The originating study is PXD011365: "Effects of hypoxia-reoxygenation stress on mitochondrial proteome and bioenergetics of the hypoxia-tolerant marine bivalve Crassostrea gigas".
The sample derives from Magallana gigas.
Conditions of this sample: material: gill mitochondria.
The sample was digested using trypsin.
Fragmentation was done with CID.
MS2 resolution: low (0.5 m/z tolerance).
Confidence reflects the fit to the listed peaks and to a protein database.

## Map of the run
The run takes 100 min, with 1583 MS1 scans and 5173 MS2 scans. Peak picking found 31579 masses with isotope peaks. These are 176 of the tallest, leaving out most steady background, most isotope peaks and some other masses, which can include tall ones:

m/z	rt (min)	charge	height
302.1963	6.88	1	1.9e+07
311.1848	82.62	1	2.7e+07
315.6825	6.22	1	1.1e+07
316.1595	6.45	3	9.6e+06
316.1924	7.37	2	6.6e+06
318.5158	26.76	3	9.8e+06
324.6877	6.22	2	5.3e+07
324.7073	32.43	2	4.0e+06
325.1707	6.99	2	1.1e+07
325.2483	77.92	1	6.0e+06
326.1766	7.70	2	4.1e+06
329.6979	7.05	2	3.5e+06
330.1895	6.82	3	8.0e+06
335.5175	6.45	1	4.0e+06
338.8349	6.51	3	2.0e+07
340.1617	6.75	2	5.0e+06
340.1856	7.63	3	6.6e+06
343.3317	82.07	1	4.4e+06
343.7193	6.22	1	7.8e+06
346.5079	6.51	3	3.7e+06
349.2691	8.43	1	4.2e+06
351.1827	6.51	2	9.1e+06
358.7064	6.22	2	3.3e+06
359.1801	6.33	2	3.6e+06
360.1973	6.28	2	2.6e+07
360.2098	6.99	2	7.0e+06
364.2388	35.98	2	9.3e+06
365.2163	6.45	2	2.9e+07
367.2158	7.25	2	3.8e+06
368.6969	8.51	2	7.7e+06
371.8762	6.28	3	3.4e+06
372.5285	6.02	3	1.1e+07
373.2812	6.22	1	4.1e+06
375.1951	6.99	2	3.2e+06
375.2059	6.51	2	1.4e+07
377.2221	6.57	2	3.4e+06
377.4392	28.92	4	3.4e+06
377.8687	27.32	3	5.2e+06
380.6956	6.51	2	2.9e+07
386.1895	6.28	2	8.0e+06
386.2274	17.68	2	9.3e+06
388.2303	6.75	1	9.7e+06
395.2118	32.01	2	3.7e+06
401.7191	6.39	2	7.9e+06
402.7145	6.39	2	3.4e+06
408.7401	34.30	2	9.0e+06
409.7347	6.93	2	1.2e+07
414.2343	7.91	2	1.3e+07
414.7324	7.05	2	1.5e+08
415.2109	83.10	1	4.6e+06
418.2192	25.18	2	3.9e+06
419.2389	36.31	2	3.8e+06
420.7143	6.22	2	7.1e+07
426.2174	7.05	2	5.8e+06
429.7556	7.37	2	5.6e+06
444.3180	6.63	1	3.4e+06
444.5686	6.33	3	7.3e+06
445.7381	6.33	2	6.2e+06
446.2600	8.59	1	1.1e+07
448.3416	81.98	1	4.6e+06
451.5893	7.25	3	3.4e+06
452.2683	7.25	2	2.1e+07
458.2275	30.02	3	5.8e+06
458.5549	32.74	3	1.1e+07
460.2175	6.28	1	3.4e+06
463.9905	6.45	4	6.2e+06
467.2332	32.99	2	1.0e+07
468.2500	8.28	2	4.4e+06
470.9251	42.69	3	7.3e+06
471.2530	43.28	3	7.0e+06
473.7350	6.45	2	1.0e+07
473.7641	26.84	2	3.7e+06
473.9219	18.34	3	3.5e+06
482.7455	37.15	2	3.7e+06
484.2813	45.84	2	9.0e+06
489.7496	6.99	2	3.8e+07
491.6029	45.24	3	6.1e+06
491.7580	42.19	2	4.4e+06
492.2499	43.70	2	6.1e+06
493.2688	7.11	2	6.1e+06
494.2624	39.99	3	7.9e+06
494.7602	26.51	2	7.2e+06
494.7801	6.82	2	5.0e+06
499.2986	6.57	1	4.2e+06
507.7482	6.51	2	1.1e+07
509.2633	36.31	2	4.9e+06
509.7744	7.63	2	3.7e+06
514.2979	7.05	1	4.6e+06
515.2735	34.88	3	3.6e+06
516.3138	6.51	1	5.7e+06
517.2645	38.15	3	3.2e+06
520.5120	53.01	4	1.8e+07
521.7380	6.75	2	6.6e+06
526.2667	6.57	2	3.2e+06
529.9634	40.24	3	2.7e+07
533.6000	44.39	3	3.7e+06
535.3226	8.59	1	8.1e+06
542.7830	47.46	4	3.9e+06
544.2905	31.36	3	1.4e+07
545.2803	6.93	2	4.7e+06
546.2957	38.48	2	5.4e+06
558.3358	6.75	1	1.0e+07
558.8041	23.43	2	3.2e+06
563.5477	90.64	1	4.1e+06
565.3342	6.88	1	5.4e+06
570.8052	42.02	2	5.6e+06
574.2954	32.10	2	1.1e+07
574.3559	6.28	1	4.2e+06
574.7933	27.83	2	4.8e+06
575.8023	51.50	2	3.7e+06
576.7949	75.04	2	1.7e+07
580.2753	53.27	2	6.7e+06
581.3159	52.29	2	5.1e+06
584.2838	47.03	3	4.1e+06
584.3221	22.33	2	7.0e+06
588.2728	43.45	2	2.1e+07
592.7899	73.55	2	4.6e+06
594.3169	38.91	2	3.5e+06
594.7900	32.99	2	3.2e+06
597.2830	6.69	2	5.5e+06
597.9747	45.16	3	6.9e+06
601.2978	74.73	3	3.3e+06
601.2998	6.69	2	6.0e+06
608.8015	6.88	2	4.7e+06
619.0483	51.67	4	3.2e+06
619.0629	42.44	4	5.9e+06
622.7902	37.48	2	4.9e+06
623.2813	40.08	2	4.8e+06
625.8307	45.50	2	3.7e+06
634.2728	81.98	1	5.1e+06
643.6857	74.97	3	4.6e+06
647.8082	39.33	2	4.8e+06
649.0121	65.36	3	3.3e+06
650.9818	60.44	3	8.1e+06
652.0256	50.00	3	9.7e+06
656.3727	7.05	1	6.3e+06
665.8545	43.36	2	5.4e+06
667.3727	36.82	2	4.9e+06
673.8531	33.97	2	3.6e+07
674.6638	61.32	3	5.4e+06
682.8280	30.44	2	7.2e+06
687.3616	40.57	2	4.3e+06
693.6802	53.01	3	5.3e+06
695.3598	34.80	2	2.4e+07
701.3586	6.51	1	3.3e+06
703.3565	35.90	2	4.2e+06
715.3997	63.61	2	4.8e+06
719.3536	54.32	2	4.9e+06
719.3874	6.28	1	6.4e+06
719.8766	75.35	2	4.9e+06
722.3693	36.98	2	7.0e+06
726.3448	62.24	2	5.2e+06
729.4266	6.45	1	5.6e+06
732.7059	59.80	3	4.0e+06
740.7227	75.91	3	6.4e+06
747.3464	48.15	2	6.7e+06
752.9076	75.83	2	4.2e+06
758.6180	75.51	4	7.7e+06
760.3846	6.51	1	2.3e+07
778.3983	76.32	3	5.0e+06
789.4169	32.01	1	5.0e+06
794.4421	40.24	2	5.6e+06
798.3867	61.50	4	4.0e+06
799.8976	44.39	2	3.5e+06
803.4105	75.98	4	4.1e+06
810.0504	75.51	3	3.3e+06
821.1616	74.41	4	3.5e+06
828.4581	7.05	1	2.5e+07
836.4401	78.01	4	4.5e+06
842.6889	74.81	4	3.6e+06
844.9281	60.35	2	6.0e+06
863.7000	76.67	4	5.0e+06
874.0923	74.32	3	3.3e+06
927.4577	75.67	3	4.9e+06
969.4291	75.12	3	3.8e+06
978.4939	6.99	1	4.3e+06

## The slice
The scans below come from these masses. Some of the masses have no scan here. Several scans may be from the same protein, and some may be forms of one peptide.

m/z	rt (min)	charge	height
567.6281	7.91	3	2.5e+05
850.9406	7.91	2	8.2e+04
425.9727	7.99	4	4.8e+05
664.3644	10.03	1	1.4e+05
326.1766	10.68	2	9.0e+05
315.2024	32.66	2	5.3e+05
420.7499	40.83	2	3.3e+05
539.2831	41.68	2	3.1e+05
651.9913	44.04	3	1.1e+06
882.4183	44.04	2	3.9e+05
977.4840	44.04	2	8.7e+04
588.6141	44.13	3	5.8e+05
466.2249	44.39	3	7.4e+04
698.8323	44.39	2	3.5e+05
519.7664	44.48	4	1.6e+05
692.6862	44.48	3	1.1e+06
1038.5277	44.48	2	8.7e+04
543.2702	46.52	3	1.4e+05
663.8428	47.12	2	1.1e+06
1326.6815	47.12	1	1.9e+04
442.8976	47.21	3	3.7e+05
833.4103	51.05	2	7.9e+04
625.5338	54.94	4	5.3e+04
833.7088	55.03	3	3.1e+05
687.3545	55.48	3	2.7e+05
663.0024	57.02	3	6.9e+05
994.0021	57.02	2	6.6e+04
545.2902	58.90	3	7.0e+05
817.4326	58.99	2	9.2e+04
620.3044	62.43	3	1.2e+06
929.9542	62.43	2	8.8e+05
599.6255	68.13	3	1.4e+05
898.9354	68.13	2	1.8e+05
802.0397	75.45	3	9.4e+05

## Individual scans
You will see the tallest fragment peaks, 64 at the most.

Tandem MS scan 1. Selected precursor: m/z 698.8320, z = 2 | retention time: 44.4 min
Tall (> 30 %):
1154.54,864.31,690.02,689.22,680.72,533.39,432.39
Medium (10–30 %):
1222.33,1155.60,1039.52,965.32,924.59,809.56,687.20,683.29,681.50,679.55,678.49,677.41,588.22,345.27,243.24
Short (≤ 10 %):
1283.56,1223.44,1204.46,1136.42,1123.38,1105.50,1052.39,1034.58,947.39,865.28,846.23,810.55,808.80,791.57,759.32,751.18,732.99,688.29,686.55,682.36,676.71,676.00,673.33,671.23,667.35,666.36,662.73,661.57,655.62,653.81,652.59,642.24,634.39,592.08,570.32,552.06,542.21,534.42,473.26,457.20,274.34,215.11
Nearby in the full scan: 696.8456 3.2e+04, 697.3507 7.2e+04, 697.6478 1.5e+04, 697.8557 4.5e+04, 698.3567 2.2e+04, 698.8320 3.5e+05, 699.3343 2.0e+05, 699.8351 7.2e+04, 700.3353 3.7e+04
Leading candidate: IEDDDLYTSAVR 99%
From: Calponin-homology (CH) domain-containing protein (A0A8W8IQJ7, Magallana gigas)
Peak identities: 274.34 = y2, 345.27 = y3, 432.39 = y4, 533.39 = y5, 809.56 = y7, 924.59 = y8, 1039.52 = y9, 1154.54 = y10, 1283.56 = y11, 642.24 = y11(2+), 243.24 = b2, 473.26 = b4, 588.22 = b5, 864.31 = b7, 965.32 = b8, 1052.39 = b9, 1123.38 = b10, 1222.33 = b11, 678.49 = y6-H2O, 791.57 = y7-H2O, 1136.42 = y10-H2O, 570.32 = b5-H2O, 683.29 = b6-H2O, 846.23 = b7-H2O, 947.39 = b8-H2O, 1034.58 = b9-H2O, 1105.50 = b10-H2O, 1204.46 = b11-H2O, 215.11 = a2, 673.33 = a6, 690.02 = prec-H2O(2+), 534.42 = y5 iso1, 810.55 = y7 iso1, 865.28 = b7 iso1, 1155.60 = y10 iso1, 1223.44 = b11 iso1

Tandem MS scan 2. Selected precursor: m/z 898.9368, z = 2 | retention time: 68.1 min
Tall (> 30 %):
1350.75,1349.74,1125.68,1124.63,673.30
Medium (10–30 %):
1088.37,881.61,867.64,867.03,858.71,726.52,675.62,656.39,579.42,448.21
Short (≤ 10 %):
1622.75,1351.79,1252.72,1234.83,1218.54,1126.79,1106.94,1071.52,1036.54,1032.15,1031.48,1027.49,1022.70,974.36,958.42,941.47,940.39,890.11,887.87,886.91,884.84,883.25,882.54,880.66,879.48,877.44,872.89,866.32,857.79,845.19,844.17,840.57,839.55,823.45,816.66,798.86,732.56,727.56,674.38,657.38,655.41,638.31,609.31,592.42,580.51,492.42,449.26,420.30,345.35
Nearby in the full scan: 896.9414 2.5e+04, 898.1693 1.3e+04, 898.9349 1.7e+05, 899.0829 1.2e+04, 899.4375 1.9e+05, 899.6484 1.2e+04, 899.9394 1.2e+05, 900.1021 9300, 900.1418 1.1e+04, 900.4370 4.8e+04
Leading candidate: M(+15.99)EGNPQPSTLFSFAVR 99%
From: Clathrin heavy chain (A0A8W8KCV2, Magallana gigas)
Peak identities: 345.35 = y3, 492.42 = y4, 579.42 = y5, 726.52 = y6, 839.55 = y7, 1124.63 = y10, 1252.72 = y11, 1349.74 = y12, 675.62 = y12(2+), 732.56 = y13(2+), 448.21 = b4, 673.30 = b6, 958.42 = b9, 1071.52 = b10, 1218.54 = b11, 1622.75 = b15, 1234.83 = y11-H2O, 655.41 = b6-H2O, 656.39 = b6-NH3, 940.39 = b9-H2O, 890.11 = prec-H2O(2+), 449.26 = b4 iso1, 580.51 = y5 iso1, 657.38 = b6-NH3 iso1, 674.38 = b6 iso1, 727.56 = y6 iso1, 840.57 = y7 iso1, 1125.68 = y10 iso1, 1350.75 = y12 iso1

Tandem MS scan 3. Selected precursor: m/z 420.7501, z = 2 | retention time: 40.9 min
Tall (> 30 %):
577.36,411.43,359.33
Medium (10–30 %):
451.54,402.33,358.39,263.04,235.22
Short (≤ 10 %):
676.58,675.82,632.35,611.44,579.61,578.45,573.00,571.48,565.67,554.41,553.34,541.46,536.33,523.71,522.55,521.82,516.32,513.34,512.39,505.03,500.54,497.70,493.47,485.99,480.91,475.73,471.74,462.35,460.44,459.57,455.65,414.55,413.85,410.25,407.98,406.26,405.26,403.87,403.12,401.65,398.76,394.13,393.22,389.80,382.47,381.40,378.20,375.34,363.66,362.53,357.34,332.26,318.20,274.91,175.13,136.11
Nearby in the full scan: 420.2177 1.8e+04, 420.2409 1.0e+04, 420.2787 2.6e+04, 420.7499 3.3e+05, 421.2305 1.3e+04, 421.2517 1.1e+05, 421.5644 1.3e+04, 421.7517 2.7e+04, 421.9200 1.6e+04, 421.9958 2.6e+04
Leading candidate: unassigned

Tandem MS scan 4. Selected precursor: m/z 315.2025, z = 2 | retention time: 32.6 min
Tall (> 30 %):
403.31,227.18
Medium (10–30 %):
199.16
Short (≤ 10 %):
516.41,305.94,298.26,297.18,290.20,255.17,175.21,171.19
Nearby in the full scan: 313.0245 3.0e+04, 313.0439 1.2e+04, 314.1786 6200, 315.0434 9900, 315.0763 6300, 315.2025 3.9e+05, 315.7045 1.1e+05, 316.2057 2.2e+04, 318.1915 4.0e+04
Leading candidate: LIAGGAK 75% / another sequence or form 25%
From: a variant or close relative of Mechanosensory protein 2 (CGI_10014243, K1Q525, Magallana gigas), if the peptide is right
Peak identities: 403.31 = y5, 516.41 = y6, 227.18 = b2, 199.16 = a2

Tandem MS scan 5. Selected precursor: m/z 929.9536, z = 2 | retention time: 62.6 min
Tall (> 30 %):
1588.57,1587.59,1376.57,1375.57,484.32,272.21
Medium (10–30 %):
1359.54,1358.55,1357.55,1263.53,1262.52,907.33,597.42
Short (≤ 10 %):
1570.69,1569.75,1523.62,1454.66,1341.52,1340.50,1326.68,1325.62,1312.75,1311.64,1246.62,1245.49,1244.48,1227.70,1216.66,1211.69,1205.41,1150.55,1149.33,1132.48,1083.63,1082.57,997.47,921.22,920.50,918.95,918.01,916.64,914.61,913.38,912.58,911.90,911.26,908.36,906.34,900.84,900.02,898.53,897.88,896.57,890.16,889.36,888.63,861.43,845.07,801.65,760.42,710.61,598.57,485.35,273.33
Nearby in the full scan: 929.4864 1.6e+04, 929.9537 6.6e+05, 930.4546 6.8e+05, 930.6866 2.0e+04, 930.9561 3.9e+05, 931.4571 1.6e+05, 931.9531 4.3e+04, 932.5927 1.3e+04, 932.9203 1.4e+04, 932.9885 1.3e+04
Leading candidate: GLSFENEM(+15.99)PQLIPDPR 99%
From: Fibropellin-1 (A0A8W8JHD7, Magallana gigas)
Peak identities: 272.21 = y2, 484.32 = y4, 597.42 = y5, 710.61 = y6, 1082.57 = y9, 1325.62 = y11, 1149.33 = b10, 1262.52 = b11, 1375.57 = b12, 1587.59 = b14, 760.42 = b7-NH3, 906.34 = b8-H2O, 907.33 = b8-NH3, 1244.48 = b11-H2O, 1245.49 = b11-NH3, 1357.55 = b12-H2O, 1358.55 = b12-NH3, 485.35 = y4 iso1, 598.57 = y5 iso1, 908.36 = b8-NH3 iso1, 1083.63 = y9 iso1, 1246.62 = b11-NH3 iso1, 1263.53 = b11 iso1, 1326.68 = y11 iso1, 1359.54 = b12-NH3 iso1, 1376.57 = b12 iso1, 1588.57 = b14 iso1

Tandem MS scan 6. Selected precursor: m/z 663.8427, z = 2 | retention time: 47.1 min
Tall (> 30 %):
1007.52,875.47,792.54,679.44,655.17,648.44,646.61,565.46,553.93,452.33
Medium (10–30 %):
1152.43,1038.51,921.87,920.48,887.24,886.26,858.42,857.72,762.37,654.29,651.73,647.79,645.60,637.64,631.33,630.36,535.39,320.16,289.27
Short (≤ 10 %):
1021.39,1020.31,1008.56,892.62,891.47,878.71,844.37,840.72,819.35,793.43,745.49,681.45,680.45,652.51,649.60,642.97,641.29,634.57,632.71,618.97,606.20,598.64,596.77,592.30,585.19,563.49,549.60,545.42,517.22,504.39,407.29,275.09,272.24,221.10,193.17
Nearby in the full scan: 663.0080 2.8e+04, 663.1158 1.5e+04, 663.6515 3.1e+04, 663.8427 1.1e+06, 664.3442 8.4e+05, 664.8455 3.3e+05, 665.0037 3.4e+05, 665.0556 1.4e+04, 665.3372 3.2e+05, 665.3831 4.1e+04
Leading candidate: GYVSQLNIYNR 99%
From: Fibropellin-1 (A0A8W8JHD7, Magallana gigas)
Peak identities: 289.27 = y2, 452.33 = y3, 565.46 = y4, 679.44 = y5, 792.54 = y6, 920.48 = y7, 1007.52 = y8, 504.39 = y8(2+), 553.93 = y9(2+), 221.10 = b2, 320.16 = b3, 407.29 = b4, 535.39 = b5, 648.44 = b6, 762.37 = b7, 875.47 = b8, 1038.51 = b9, 1152.43 = b10, 272.24 = y2-NH3, 517.22 = b5-H2O, 630.36 = b6-H2O, 745.49 = b7-NH3, 857.72 = b8-H2O, 858.42 = b8-NH3, 193.17 = a2, 655.17 = prec-H2O(2+), 649.60 = b6 iso1, 680.45 = y5 iso1, 793.43 = y6 iso1, 1008.56 = y8 iso1

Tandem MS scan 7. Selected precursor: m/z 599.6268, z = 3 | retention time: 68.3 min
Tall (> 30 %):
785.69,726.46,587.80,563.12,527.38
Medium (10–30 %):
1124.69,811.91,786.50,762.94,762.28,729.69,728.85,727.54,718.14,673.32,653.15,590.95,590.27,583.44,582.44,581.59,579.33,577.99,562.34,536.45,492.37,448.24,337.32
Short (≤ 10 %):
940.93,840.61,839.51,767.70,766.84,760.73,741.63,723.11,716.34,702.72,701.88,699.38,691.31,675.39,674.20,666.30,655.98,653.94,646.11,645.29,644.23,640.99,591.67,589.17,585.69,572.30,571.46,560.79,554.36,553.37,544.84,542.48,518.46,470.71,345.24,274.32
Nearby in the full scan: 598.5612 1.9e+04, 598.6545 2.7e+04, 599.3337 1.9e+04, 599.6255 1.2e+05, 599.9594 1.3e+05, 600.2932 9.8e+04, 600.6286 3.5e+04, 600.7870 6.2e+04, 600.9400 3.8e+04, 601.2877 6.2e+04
Same neutral mass as scan 2, at another charge and at about the same time. The peaks in common include scan 2's b4, b6, y3, y4, y5, y6, y7 and y10.
Leading candidate: M(+15.99)EGNPQPSTLFSFAVR 99%
From: Clathrin heavy chain (A0A8W8KCV2, Magallana gigas)
Peak identities: 274.32 = y2, 345.24 = y3, 492.37 = y4, 579.33 = y5, 726.46 = y6, 839.51 = y7, 1124.69 = y10, 563.12 = y10(2+), 448.24 = b4, 673.32 = b6, 337.32 = b6(2+), 536.45 = b10(2+), 762.28 = b14(2+), 811.91 = b15(2+), 562.34 = y5-NH3, 527.38 = b10-H2O(2+), 470.71 = b9-H2O(2+) or y8(2+), 674.20 = b6 iso1, 727.54 = y6 iso1

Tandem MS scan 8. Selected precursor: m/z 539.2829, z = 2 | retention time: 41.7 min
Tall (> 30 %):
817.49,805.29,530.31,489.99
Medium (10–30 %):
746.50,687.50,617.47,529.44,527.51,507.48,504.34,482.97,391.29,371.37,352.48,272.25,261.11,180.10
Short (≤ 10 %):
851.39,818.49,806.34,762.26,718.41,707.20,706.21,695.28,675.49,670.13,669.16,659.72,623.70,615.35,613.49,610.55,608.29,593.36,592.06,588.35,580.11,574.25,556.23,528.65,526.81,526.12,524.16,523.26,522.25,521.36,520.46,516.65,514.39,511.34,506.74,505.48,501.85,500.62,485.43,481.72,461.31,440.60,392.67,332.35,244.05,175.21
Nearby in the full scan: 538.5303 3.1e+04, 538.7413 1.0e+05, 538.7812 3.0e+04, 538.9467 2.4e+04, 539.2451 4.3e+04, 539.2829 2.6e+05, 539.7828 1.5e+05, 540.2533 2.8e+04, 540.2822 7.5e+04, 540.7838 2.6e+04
Leading candidate: LM(+15.99)AELLTDR 99%
From: Mechanosensory protein 2 (CGI_10014243, K1Q525, Magallana gigas)
Peak identities: 175.21 = y1, 391.29 = y3, 504.34 = y4, 617.47 = y5, 746.50 = y6, 817.49 = y7, 482.97 = y8(2+), 261.11 = b2, 332.35 = b3, 461.31 = b4, 687.50 = b6, 272.25 = y2-H2O, 530.31 = prec-H2O(2+), 505.48 = y4 iso1, 818.49 = y7 iso1

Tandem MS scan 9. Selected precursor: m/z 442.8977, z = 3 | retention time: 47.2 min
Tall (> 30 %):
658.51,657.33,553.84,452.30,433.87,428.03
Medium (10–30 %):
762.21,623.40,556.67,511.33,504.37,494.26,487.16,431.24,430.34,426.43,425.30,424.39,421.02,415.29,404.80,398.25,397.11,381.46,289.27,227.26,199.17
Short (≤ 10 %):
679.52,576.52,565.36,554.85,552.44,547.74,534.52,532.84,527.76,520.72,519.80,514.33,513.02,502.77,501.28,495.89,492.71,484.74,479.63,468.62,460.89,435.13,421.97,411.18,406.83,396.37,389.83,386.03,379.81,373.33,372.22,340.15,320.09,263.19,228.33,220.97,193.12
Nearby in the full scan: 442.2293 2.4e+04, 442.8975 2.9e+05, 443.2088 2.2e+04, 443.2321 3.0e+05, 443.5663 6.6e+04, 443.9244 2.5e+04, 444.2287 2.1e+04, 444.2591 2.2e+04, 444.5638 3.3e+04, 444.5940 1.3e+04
Same neutral mass as scan 6, at another charge and at about the same time. The peaks in common include that scan's b3, y2, y3, y4, y5, y8(2+) and y9(2+).
Leading candidate: GYVSQLNIYNR 99%
From: Fibropellin-1 (A0A8W8JHD7, Magallana gigas)
Peak identities: 289.27 = y2, 452.30 = y3, 565.36 = y4, 679.52 = y5, 340.15 = y5(2+), 397.11 = y6(2+), 460.89 = y7(2+), 504.37 = y8(2+), 553.84 = y9(2+), 320.09 = b3, 519.80 = b9(2+), 193.12 = a2

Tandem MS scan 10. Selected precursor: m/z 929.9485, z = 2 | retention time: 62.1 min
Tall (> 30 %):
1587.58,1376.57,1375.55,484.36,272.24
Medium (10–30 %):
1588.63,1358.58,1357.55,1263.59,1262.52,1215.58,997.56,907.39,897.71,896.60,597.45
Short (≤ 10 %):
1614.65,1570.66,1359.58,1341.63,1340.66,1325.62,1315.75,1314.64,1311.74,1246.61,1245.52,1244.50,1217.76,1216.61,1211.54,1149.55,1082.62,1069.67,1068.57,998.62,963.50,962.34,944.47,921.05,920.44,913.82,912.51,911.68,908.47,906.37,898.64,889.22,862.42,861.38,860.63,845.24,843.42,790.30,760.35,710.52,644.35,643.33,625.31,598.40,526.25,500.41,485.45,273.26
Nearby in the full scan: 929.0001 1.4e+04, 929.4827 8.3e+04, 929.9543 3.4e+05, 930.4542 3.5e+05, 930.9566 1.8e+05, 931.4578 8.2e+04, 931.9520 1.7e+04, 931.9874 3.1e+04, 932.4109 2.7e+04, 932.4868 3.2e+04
The same precursor as scan 5. Shared peaks include scan 5's b12, b14, y2, y4, y5, y6, y9 and y11.
Leading candidate: GLSFENEM(+15.99)PQLIPDPR 99%
From: Fibropellin-1 (A0A8W8JHD7, Magallana gigas)
Peak identities: 272.24 = y2, 484.36 = y4, 597.45 = y5, 710.52 = y6, 1082.62 = y9, 1211.54 = y10, 1325.62 = y11, 1149.55 = b10, 1262.52 = b11, 1375.55 = b12, 1587.58 = b14, 760.35 = b7-NH3, 906.37 = b8-H2O, 907.39 = b8-NH3, 1244.50 = b11-H2O, 1245.52 = b11-NH3, 1357.55 = b12-H2O, 1358.58 = b12-NH3, 1570.66 = b14-NH3, 921.05 = prec-H2O(2+), 485.45 = y4 iso1, 598.40 = y5 iso1, 908.47 = b8-NH3 iso1, 1246.61 = b11-NH3 iso1, 1263.59 = b11 iso1, 1359.58 = b12-NH3 iso1, 1376.57 = b12 iso1, 1588.63 = b14 iso1

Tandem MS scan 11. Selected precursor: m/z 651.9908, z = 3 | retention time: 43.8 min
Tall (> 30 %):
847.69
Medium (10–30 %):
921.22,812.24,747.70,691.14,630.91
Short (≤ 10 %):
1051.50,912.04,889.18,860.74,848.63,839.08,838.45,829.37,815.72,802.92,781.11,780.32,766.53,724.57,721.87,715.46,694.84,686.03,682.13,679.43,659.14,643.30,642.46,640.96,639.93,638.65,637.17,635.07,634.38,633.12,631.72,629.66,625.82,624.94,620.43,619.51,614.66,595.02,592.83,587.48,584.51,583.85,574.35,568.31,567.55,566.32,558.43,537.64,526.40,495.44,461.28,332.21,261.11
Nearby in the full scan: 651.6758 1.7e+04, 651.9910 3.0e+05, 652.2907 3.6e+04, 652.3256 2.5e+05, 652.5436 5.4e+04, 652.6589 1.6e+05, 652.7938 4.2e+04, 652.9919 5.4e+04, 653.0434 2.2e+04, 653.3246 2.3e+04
Leading candidate: LM(+15.99)AELLTDRESIASNM(+15.99)K 99%
From: Mechanosensory protein 2 (CGI_10014243, K1Q525, Magallana gigas)
Peak identities: 566.32 = y5, 583.85 = y10(2+), 634.38 = y11(2+), 691.14 = y12(2+), 747.70 = y13(2+), 812.24 = y14(2+), 847.69 = y15(2+), 921.22 = y16(2+), 261.11 = b2, 638.65 = b11(2+), 694.84 = b12(2+), 802.92 = y14-H2O(2+), 838.45 = y15-H2O(2+)

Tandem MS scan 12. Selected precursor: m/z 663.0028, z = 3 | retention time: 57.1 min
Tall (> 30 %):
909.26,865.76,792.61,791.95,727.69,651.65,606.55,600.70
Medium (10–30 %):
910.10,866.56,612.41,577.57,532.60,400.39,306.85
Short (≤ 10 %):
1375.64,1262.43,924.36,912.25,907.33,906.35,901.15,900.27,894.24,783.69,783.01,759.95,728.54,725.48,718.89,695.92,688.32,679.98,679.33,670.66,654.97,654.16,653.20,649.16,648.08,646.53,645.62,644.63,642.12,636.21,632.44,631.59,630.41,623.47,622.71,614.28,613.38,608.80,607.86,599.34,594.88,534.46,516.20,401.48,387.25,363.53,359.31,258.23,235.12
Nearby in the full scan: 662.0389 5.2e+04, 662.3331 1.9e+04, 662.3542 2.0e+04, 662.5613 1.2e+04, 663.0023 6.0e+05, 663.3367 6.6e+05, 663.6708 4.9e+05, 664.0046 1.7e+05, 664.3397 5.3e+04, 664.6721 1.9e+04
Compared with scan 5, this peptide measures about 128.09 Da heavier. Shared peaks include that scan's b11 and b12. Shifted by that mass: that scan's y2 to 400.39 (y3 here), y4 to 612.41 (y5 here), y5 to 725.48 (y6 here).
Leading candidate: GLSFENEM(+15.99)PQLIPDPRK 99%
From: Fibropellin-1 (A0A8W8JHD7, Magallana gigas)
Peak identities: 400.39 = y3, 612.41 = y5, 306.85 = y5(2+), 725.48 = y6, 363.53 = y6(2+), 532.60 = y9(2+), 727.69 = y12(2+), 791.95 = y13(2+), 865.76 = y14(2+), 577.57 = y14(3+), 909.26 = y15(2+), 924.36 = b8, 1262.43 = b11, 1375.64 = b12, 688.32 = b12(2+), 783.01 = y13-H2O(2+), 387.25 = b4-H2O, 516.20 = b5-H2O, 906.35 = b8-H2O, 401.48 = y3 iso1, 613.38 = y5 iso1

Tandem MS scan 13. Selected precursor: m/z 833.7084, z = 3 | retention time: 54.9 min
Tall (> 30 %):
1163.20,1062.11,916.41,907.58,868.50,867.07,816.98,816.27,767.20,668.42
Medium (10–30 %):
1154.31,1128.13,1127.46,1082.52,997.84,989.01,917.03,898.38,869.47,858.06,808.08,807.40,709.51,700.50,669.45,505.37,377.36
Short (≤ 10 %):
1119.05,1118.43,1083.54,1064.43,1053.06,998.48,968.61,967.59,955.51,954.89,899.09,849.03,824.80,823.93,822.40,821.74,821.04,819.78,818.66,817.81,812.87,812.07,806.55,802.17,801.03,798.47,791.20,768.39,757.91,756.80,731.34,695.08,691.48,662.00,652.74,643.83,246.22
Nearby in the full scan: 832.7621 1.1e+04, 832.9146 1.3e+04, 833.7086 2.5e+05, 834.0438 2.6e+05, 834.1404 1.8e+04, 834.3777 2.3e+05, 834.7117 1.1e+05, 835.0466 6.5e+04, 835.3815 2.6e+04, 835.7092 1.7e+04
Leading candidate: AVSDTHM(+15.99)GTADDSLDVTVYQMAR 99%
From: Mammalian ependymin-related protein 1 (A0A8W8LRI1, Magallana gigas)
Peak identities: 246.22 = y2, 377.36 = y3, 505.37 = y4, 668.42 = y5, 868.50 = y7, 967.59 = y8, 1082.52 = y9, 756.80 = y13(2+), 652.74 = b13(2+), 709.51 = b14(2+), 816.27 = b16(2+), 867.07 = b17(2+), 997.84 = b19(2+), 1062.11 = b20(2+), 1127.46 = b21(2+), 1163.20 = b22(2+), 898.38 = b9-H2O, 643.83 = b13-H2O(2+), 700.50 = b14-H2O(2+), 757.91 = b15-H2O(2+), 807.40 = b16-H2O(2+), 858.06 = b17-H2O(2+), 907.58 = b18-H2O(2+), 989.01 = b19-H2O(2+), 1053.06 = b20-H2O(2+), 1154.31 = b22-H2O(2+), 767.20 = b15(2+) or y6, 916.41 = b9 or b18(2+), 669.45 = y5 iso1, 869.47 = y7 iso1, 968.61 = y8 iso1, 1083.54 = y9 iso1

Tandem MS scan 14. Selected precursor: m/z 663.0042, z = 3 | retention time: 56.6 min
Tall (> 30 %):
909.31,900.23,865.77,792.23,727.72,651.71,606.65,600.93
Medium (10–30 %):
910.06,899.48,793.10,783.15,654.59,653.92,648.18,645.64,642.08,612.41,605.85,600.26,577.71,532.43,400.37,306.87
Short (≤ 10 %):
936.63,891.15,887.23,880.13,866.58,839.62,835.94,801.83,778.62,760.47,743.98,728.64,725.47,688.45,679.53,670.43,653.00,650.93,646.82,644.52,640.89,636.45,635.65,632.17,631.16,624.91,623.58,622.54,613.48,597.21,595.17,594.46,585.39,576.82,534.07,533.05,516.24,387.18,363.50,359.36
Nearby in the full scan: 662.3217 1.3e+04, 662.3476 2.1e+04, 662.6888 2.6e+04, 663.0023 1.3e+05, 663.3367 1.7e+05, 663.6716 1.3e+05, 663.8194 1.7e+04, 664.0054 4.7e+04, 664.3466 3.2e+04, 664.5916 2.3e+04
Same precursor as scan 12. The peaks in common include scan 12's y5(2+), y6, y9(2+), y12(2+), y13(2+), y14(2+), y14(3+) and y15(2+).
Leading candidate: GLSFENEM(+15.99)PQLIPDPRK 99%
From: Fibropellin-1 (A0A8W8JHD7, Magallana gigas)
Peak identities: 400.37 = y3, 612.41 = y5, 306.87 = y5(2+), 725.47 = y6, 532.43 = y9(2+), 605.85 = y10(2+), 670.43 = y11(2+), 727.72 = y12(2+), 792.23 = y13(2+), 865.77 = y14(2+), 577.71 = y14(3+), 909.31 = y15(2+), 648.18 = b6, 632.17 = b11(2+), 594.46 = y5-H2O, 783.15 = y13-H2O(2+), 516.24 = b5-H2O, 613.48 = y5 iso1

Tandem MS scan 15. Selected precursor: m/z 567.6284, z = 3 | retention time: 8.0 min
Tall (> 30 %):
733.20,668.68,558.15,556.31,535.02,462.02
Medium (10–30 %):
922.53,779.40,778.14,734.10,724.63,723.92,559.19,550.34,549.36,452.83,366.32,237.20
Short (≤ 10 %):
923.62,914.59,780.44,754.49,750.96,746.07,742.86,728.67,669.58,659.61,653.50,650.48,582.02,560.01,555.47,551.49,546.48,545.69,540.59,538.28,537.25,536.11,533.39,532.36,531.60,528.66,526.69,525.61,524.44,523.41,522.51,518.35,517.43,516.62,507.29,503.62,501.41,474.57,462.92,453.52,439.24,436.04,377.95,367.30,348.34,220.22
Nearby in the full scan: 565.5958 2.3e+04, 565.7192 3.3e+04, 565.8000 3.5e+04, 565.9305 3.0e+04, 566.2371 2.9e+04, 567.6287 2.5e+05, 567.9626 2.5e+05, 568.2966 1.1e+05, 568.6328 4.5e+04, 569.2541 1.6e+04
Leading candidate: VHEGVQEPATHNALAK 99%
From: Clathrin heavy chain (A0A8W8KCV2, Magallana gigas)
Peak identities: 653.50 = y6, 754.49 = y7, 922.53 = y9, 462.02 = y9(2+), 668.68 = y13(2+), 733.20 = y14(2+), 535.02 = y15(3+), 237.20 = b2, 366.32 = b3, 779.40 = b7, 778.14 = b15(2+), 452.83 = y9-H2O(2+), 723.92 = y14-H2O(2+), 780.44 = b7 iso1, 923.62 = y9 iso1

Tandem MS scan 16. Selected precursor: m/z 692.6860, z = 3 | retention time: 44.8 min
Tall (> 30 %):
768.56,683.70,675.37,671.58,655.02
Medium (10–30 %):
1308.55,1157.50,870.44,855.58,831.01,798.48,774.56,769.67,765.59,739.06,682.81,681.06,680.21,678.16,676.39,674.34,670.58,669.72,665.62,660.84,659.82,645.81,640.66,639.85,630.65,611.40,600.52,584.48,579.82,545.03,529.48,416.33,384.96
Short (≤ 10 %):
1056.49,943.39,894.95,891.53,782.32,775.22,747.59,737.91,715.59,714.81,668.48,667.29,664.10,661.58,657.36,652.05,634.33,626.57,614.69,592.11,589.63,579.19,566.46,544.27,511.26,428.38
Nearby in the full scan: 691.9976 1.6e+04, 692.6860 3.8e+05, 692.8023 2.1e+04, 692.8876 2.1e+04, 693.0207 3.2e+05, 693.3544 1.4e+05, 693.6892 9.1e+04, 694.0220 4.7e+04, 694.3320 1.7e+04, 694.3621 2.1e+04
Leading candidate: ALKEAADVM(+15.99)M(+15.99)ESPAAIQLR 99%
From: Mechanosensory protein 2 (CGI_10014243, K1Q525, Magallana gigas)
Peak identities: 416.33 = y3, 529.48 = y4, 600.52 = y5, 671.58 = y6, 768.56 = y7, 384.96 = y7(2+), 855.58 = y8, 428.38 = y8(2+), 639.85 = y11(2+), 584.48 = b6, 798.48 = b8, 611.40 = b11(2+), 1308.55 = b12, 655.02 = b12(2+), 739.06 = b14(2+), 774.56 = b15(2+), 831.01 = b16(2+), 894.95 = b17(2+), 737.91 = y13-H2O(2+), 765.59 = b15-H2O(2+), 769.67 = y7 iso1

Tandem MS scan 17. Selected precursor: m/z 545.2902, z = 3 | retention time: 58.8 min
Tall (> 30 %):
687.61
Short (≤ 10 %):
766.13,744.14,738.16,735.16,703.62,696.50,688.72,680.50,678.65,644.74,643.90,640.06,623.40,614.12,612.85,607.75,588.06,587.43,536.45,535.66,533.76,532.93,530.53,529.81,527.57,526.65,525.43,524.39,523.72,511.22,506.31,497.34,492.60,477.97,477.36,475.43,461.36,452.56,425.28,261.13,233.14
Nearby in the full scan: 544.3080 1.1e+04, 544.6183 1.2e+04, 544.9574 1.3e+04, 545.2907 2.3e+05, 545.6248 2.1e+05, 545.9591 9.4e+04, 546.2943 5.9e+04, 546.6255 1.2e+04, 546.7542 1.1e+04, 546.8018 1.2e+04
Leading candidate: FLSLDHQGLVVYDK 99%
From: Fibropellin-1 (A0A8W8JHD7, Magallana gigas)
Peak identities: 524.39 = y4, 623.40 = y5, 587.43 = y10(2+), 643.90 = y11(2+), 687.61 = y12(2+), 744.14 = y13(2+), 261.13 = b2, 233.14 = a2, 525.43 = y4 iso1

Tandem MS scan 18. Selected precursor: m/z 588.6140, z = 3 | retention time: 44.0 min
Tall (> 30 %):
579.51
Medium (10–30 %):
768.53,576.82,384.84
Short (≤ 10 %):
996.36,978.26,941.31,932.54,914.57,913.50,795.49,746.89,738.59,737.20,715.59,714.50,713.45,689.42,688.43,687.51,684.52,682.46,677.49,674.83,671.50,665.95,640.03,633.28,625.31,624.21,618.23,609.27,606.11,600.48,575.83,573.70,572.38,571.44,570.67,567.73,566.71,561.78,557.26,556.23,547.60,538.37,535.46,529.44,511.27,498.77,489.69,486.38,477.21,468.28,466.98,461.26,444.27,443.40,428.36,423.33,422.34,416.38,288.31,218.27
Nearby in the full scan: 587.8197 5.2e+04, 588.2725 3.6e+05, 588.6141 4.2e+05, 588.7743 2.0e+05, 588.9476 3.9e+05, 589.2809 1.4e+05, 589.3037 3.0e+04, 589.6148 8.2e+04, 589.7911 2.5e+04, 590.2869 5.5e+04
Relative to scan 16, this peptide measures about 312.22 Da lighter. Shared peaks include scan 16's y3, y4, y5, y6, y7, y7(2+) and y11(2+). Moved by the same mass, divided by the ion's charge: that scan's b12 to 996.36 (b9 here), b12(2+) to 498.77 (b9(2+) here), b16(2+) to 674.83 (b13(2+) here).
Leading candidate: EAADVM(+15.99)M(+15.99)ESPAAIQLR 99%
From: Mechanosensory protein 2 (CGI_10014243, K1Q525, Magallana gigas)
Peak identities: 288.31 = y2, 416.38 = y3, 529.44 = y4, 600.48 = y5, 671.50 = y6, 768.53 = y7, 384.84 = y7(2+), 640.03 = y11(2+), 633.28 = b6, 996.36 = b9, 498.77 = b9(2+), 674.83 = b13(2+), 795.49 = b15(2+)

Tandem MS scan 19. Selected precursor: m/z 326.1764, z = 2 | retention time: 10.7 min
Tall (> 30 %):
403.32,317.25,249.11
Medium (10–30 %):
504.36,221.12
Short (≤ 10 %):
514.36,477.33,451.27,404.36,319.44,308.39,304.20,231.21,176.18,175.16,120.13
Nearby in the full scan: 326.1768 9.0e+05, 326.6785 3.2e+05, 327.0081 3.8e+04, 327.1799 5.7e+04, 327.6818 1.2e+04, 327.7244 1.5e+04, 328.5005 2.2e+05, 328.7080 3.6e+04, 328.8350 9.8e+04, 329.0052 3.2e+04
Leading candidate: none found

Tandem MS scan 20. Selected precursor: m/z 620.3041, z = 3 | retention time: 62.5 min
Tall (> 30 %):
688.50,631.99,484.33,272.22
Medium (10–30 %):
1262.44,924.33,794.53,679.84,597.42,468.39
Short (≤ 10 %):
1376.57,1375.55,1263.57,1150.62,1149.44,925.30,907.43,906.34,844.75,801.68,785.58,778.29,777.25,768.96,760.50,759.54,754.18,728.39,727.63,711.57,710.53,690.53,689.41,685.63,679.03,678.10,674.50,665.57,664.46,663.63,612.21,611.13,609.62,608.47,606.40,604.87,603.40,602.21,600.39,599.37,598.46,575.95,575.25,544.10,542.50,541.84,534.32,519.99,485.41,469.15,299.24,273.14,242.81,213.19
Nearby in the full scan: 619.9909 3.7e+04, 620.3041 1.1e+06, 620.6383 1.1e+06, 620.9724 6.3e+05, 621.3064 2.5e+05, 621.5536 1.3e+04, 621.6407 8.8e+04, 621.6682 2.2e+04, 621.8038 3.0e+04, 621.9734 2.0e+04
Same neutral mass as scan 5, at another charge and at about the same time. Shared peaks include scan 5's b10, b11, b12, y2, y4, y5 and y6.
Leading candidate: GLSFENEM(+15.99)PQLIPDPR 99%
From: Fibropellin-1 (A0A8W8JHD7, Magallana gigas)
Peak identities: 272.22 = y2, 484.33 = y4, 242.81 = y4(2+), 597.42 = y5, 710.53 = y6, 468.39 = y8(2+), 541.84 = y9(2+), 606.40 = y10(2+), 663.63 = y11(2+), 801.68 = y13(2+), 534.32 = b5, 777.25 = b7, 924.33 = b8, 1149.44 = b10, 575.25 = b10(2+), 1262.44 = b11, 631.99 = b11(2+), 1375.55 = b12, 688.50 = b12(2+), 794.53 = b14(2+), 907.43 = b8-NH3, 785.58 = b14-H2O(2+), 485.41 = y4 iso1, 598.46 = y5 iso1, 711.57 = y6 iso1, 778.29 = b7 iso1, 925.30 = b8 iso1, 1150.62 = b10 iso1, 1263.57 = b11 iso1, 1376.57 = b12 iso1

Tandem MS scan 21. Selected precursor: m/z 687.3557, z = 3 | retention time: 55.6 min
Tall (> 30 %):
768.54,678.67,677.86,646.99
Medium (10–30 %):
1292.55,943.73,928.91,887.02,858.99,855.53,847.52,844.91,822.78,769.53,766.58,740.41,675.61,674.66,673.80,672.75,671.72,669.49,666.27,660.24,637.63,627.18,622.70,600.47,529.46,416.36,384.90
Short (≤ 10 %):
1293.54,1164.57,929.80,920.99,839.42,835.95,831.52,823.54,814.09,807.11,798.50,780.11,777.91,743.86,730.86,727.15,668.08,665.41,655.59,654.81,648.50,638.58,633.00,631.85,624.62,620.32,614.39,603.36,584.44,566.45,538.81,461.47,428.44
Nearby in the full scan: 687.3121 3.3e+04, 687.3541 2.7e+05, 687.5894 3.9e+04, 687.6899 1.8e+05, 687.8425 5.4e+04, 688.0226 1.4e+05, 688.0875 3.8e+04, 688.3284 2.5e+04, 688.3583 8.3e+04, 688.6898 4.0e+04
Compared with scan 16, this peptide measures about 15.99 Da lighter. Recurring here: scan 16's b8, y3, y4, y5, y7, y7(2+), y8 and y8(2+). Moved by the same mass, divided by the ion's charge: that scan's b11(2+) to 603.36, b12 to 1292.55, b12(2+) to 646.99, b14(2+) to 730.86, b15(2+) to 766.58.
Leading candidate: ALKEAADVMM(+15.99)ESPAAIQLR 80% / ALKEAADVM(+15.99)MESPAAIQLR 15%
From: Mechanosensory protein 2 (CGI_10014243, K1Q525, Magallana gigas)
Peak identities, assuming the first: 416.36 = y3, 529.46 = y4, 600.47 = y5, 768.54 = y7, 384.90 = y7(2+), 855.53 = y8, 428.44 = y8(2+), 631.85 = y11(2+), 584.44 = b6, 798.50 = b8, 538.81 = b10(2+), 603.36 = b11(2+), 1292.55 = b12, 646.99 = b12(2+), 730.86 = b14(2+), 766.58 = b15(2+), 887.02 = b17(2+), 943.73 = b18(2+), 814.09 = b16-H2O(2+), 769.53 = y7 iso1, 1293.54 = b12 iso1

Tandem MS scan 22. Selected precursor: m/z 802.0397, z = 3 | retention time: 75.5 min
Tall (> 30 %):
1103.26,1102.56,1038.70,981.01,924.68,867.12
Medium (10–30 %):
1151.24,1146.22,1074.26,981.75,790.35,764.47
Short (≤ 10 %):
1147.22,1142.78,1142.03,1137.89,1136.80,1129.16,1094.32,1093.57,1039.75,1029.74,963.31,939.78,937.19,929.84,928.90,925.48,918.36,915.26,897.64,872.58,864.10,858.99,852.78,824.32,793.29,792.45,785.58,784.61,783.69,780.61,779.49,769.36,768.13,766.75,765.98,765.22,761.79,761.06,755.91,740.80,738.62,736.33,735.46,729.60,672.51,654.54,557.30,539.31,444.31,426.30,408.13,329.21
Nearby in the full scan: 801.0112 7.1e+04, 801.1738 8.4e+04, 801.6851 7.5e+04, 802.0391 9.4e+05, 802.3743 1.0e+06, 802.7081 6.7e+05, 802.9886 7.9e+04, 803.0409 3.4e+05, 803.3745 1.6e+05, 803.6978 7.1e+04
Leading candidate: LSGADLDSDDFEEIEELLHEK 99%
From: Vacuole membrane protein 1 (A0A8W8K0R0, Magallana gigas)
Peak identities: 897.64 = y7, 765.98 = y12(2+), 867.12 = y14(2+), 924.68 = y15(2+), 981.01 = y16(2+), 1038.70 = y17(2+), 1074.26 = y18(2+), 1102.56 = y19(2+), 735.46 = y19(3+), 1146.22 = y20(2+), 764.47 = y20(3+), 329.21 = b4, 444.31 = b5, 557.30 = b6, 672.51 = b7, 1029.74 = y17-H2O(2+), 539.31 = b6-H2O

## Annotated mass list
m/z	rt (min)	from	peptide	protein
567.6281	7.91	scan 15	VHEGVQEPATHNALAK	Clathrin heavy chain (A0A8W8KCV2)
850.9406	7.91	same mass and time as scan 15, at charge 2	VHEGVQEPATHNALAK	Clathrin heavy chain (A0A8W8KCV2)
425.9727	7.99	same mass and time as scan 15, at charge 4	VHEGVQEPATHNALAK	Clathrin heavy chain (A0A8W8KCV2)
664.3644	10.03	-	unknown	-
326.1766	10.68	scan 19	unknown	-
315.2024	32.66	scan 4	LIAGGAK (uncertain)	a variant or close relative of Mechanosensory protein 2 (K1Q525), if the peptide is right
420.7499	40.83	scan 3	unknown	-
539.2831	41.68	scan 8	LM(+15.99)AELLTDR	Mechanosensory protein 2 (K1Q525)
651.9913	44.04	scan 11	LM(+15.99)AELLTDRESIASNM(+15.99)K	Mechanosensory protein 2 (K1Q525)
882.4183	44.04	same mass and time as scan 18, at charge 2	EAADVM(+15.99)M(+15.99)ESPAAIQLR	Mechanosensory protein 2 (K1Q525)
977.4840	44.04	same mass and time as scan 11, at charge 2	LM(+15.99)AELLTDRESIASNM(+15.99)K	Mechanosensory protein 2 (K1Q525)
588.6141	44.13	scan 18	EAADVM(+15.99)M(+15.99)ESPAAIQLR	Mechanosensory protein 2 (K1Q525)
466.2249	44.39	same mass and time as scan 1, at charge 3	IEDDDLYTSAVR	Calponin-homology (CH) domain-containing protein (A0A8W8IQJ7)
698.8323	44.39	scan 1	IEDDDLYTSAVR	Calponin-homology (CH) domain-containing protein (A0A8W8IQJ7)
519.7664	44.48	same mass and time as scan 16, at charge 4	ALKEAADVM(+15.99)M(+15.99)ESPAAIQLR	Mechanosensory protein 2 (K1Q525)
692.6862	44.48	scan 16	ALKEAADVM(+15.99)M(+15.99)ESPAAIQLR	Mechanosensory protein 2 (K1Q525)
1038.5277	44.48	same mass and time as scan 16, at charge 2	ALKEAADVM(+15.99)M(+15.99)ESPAAIQLR	Mechanosensory protein 2 (K1Q525)
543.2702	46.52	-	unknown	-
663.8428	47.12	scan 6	GYVSQLNIYNR	Fibropellin-1 (A0A8W8JHD7)
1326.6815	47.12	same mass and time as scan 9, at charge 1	GYVSQLNIYNR	Fibropellin-1 (A0A8W8JHD7)
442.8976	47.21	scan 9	GYVSQLNIYNR	Fibropellin-1 (A0A8W8JHD7)
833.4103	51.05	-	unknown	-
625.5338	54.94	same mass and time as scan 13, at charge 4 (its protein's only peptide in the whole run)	AVSDTHM(+15.99)GTADDSLDVTVYQMAR	Mammalian ependymin-related protein 1 (A0A8W8LRI1) (rests on one peptide)
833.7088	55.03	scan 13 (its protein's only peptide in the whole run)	AVSDTHM(+15.99)GTADDSLDVTVYQMAR	Mammalian ependymin-related protein 1 (A0A8W8LRI1) (rests on one peptide)
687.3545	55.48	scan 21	ALKEAADVMM(+15.99)ESPAAIQLR (site uncertain)	Mechanosensory protein 2 (K1Q525)
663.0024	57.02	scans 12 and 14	GLSFENEM(+15.99)PQLIPDPRK	Fibropellin-1 (A0A8W8JHD7)
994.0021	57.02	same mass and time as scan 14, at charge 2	GLSFENEM(+15.99)PQLIPDPRK	Fibropellin-1 (A0A8W8JHD7)
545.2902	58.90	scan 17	FLSLDHQGLVVYDK	Fibropellin-1 (A0A8W8JHD7)
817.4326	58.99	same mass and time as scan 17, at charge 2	FLSLDHQGLVVYDK	Fibropellin-1 (A0A8W8JHD7)
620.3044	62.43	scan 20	GLSFENEM(+15.99)PQLIPDPR	Fibropellin-1 (A0A8W8JHD7)
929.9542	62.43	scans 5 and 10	GLSFENEM(+15.99)PQLIPDPR	Fibropellin-1 (A0A8W8JHD7)
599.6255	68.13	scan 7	M(+15.99)EGNPQPSTLFSFAVR	Clathrin heavy chain (A0A8W8KCV2)
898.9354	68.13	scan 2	M(+15.99)EGNPQPSTLFSFAVR	Clathrin heavy chain (A0A8W8KCV2)
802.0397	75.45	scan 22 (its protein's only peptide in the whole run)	LSGADLDSDDFEEIEELLHEK	Vacuole membrane protein 1 (A0A8W8K0R0) (rests on one peptide)

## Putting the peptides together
- Scans 2, 7 and 15: 2 peptides of Clathrin heavy chain (A0A8W8KCV2, Magallana gigas). These scans cover residues 212-227 and 872-887 of its 1686 residues.
- Scans 5, 6, 9, 10, 12, 14, 17 and 20: 4 peptides of Fibropellin-1 (A0A8W8JHD7, Magallana gigas). These scans cover residues 2533-2546 and 2626-2653 of its 4053 residues.
- Scans 8, 11, 16, 18 and 21: 4 peptides of Mechanosensory protein 2 (CGI_10014243, K1Q525, Magallana gigas). These scans cover residues 133-149 and 207-225 of its 355 residues. Scan 4 may belong here too.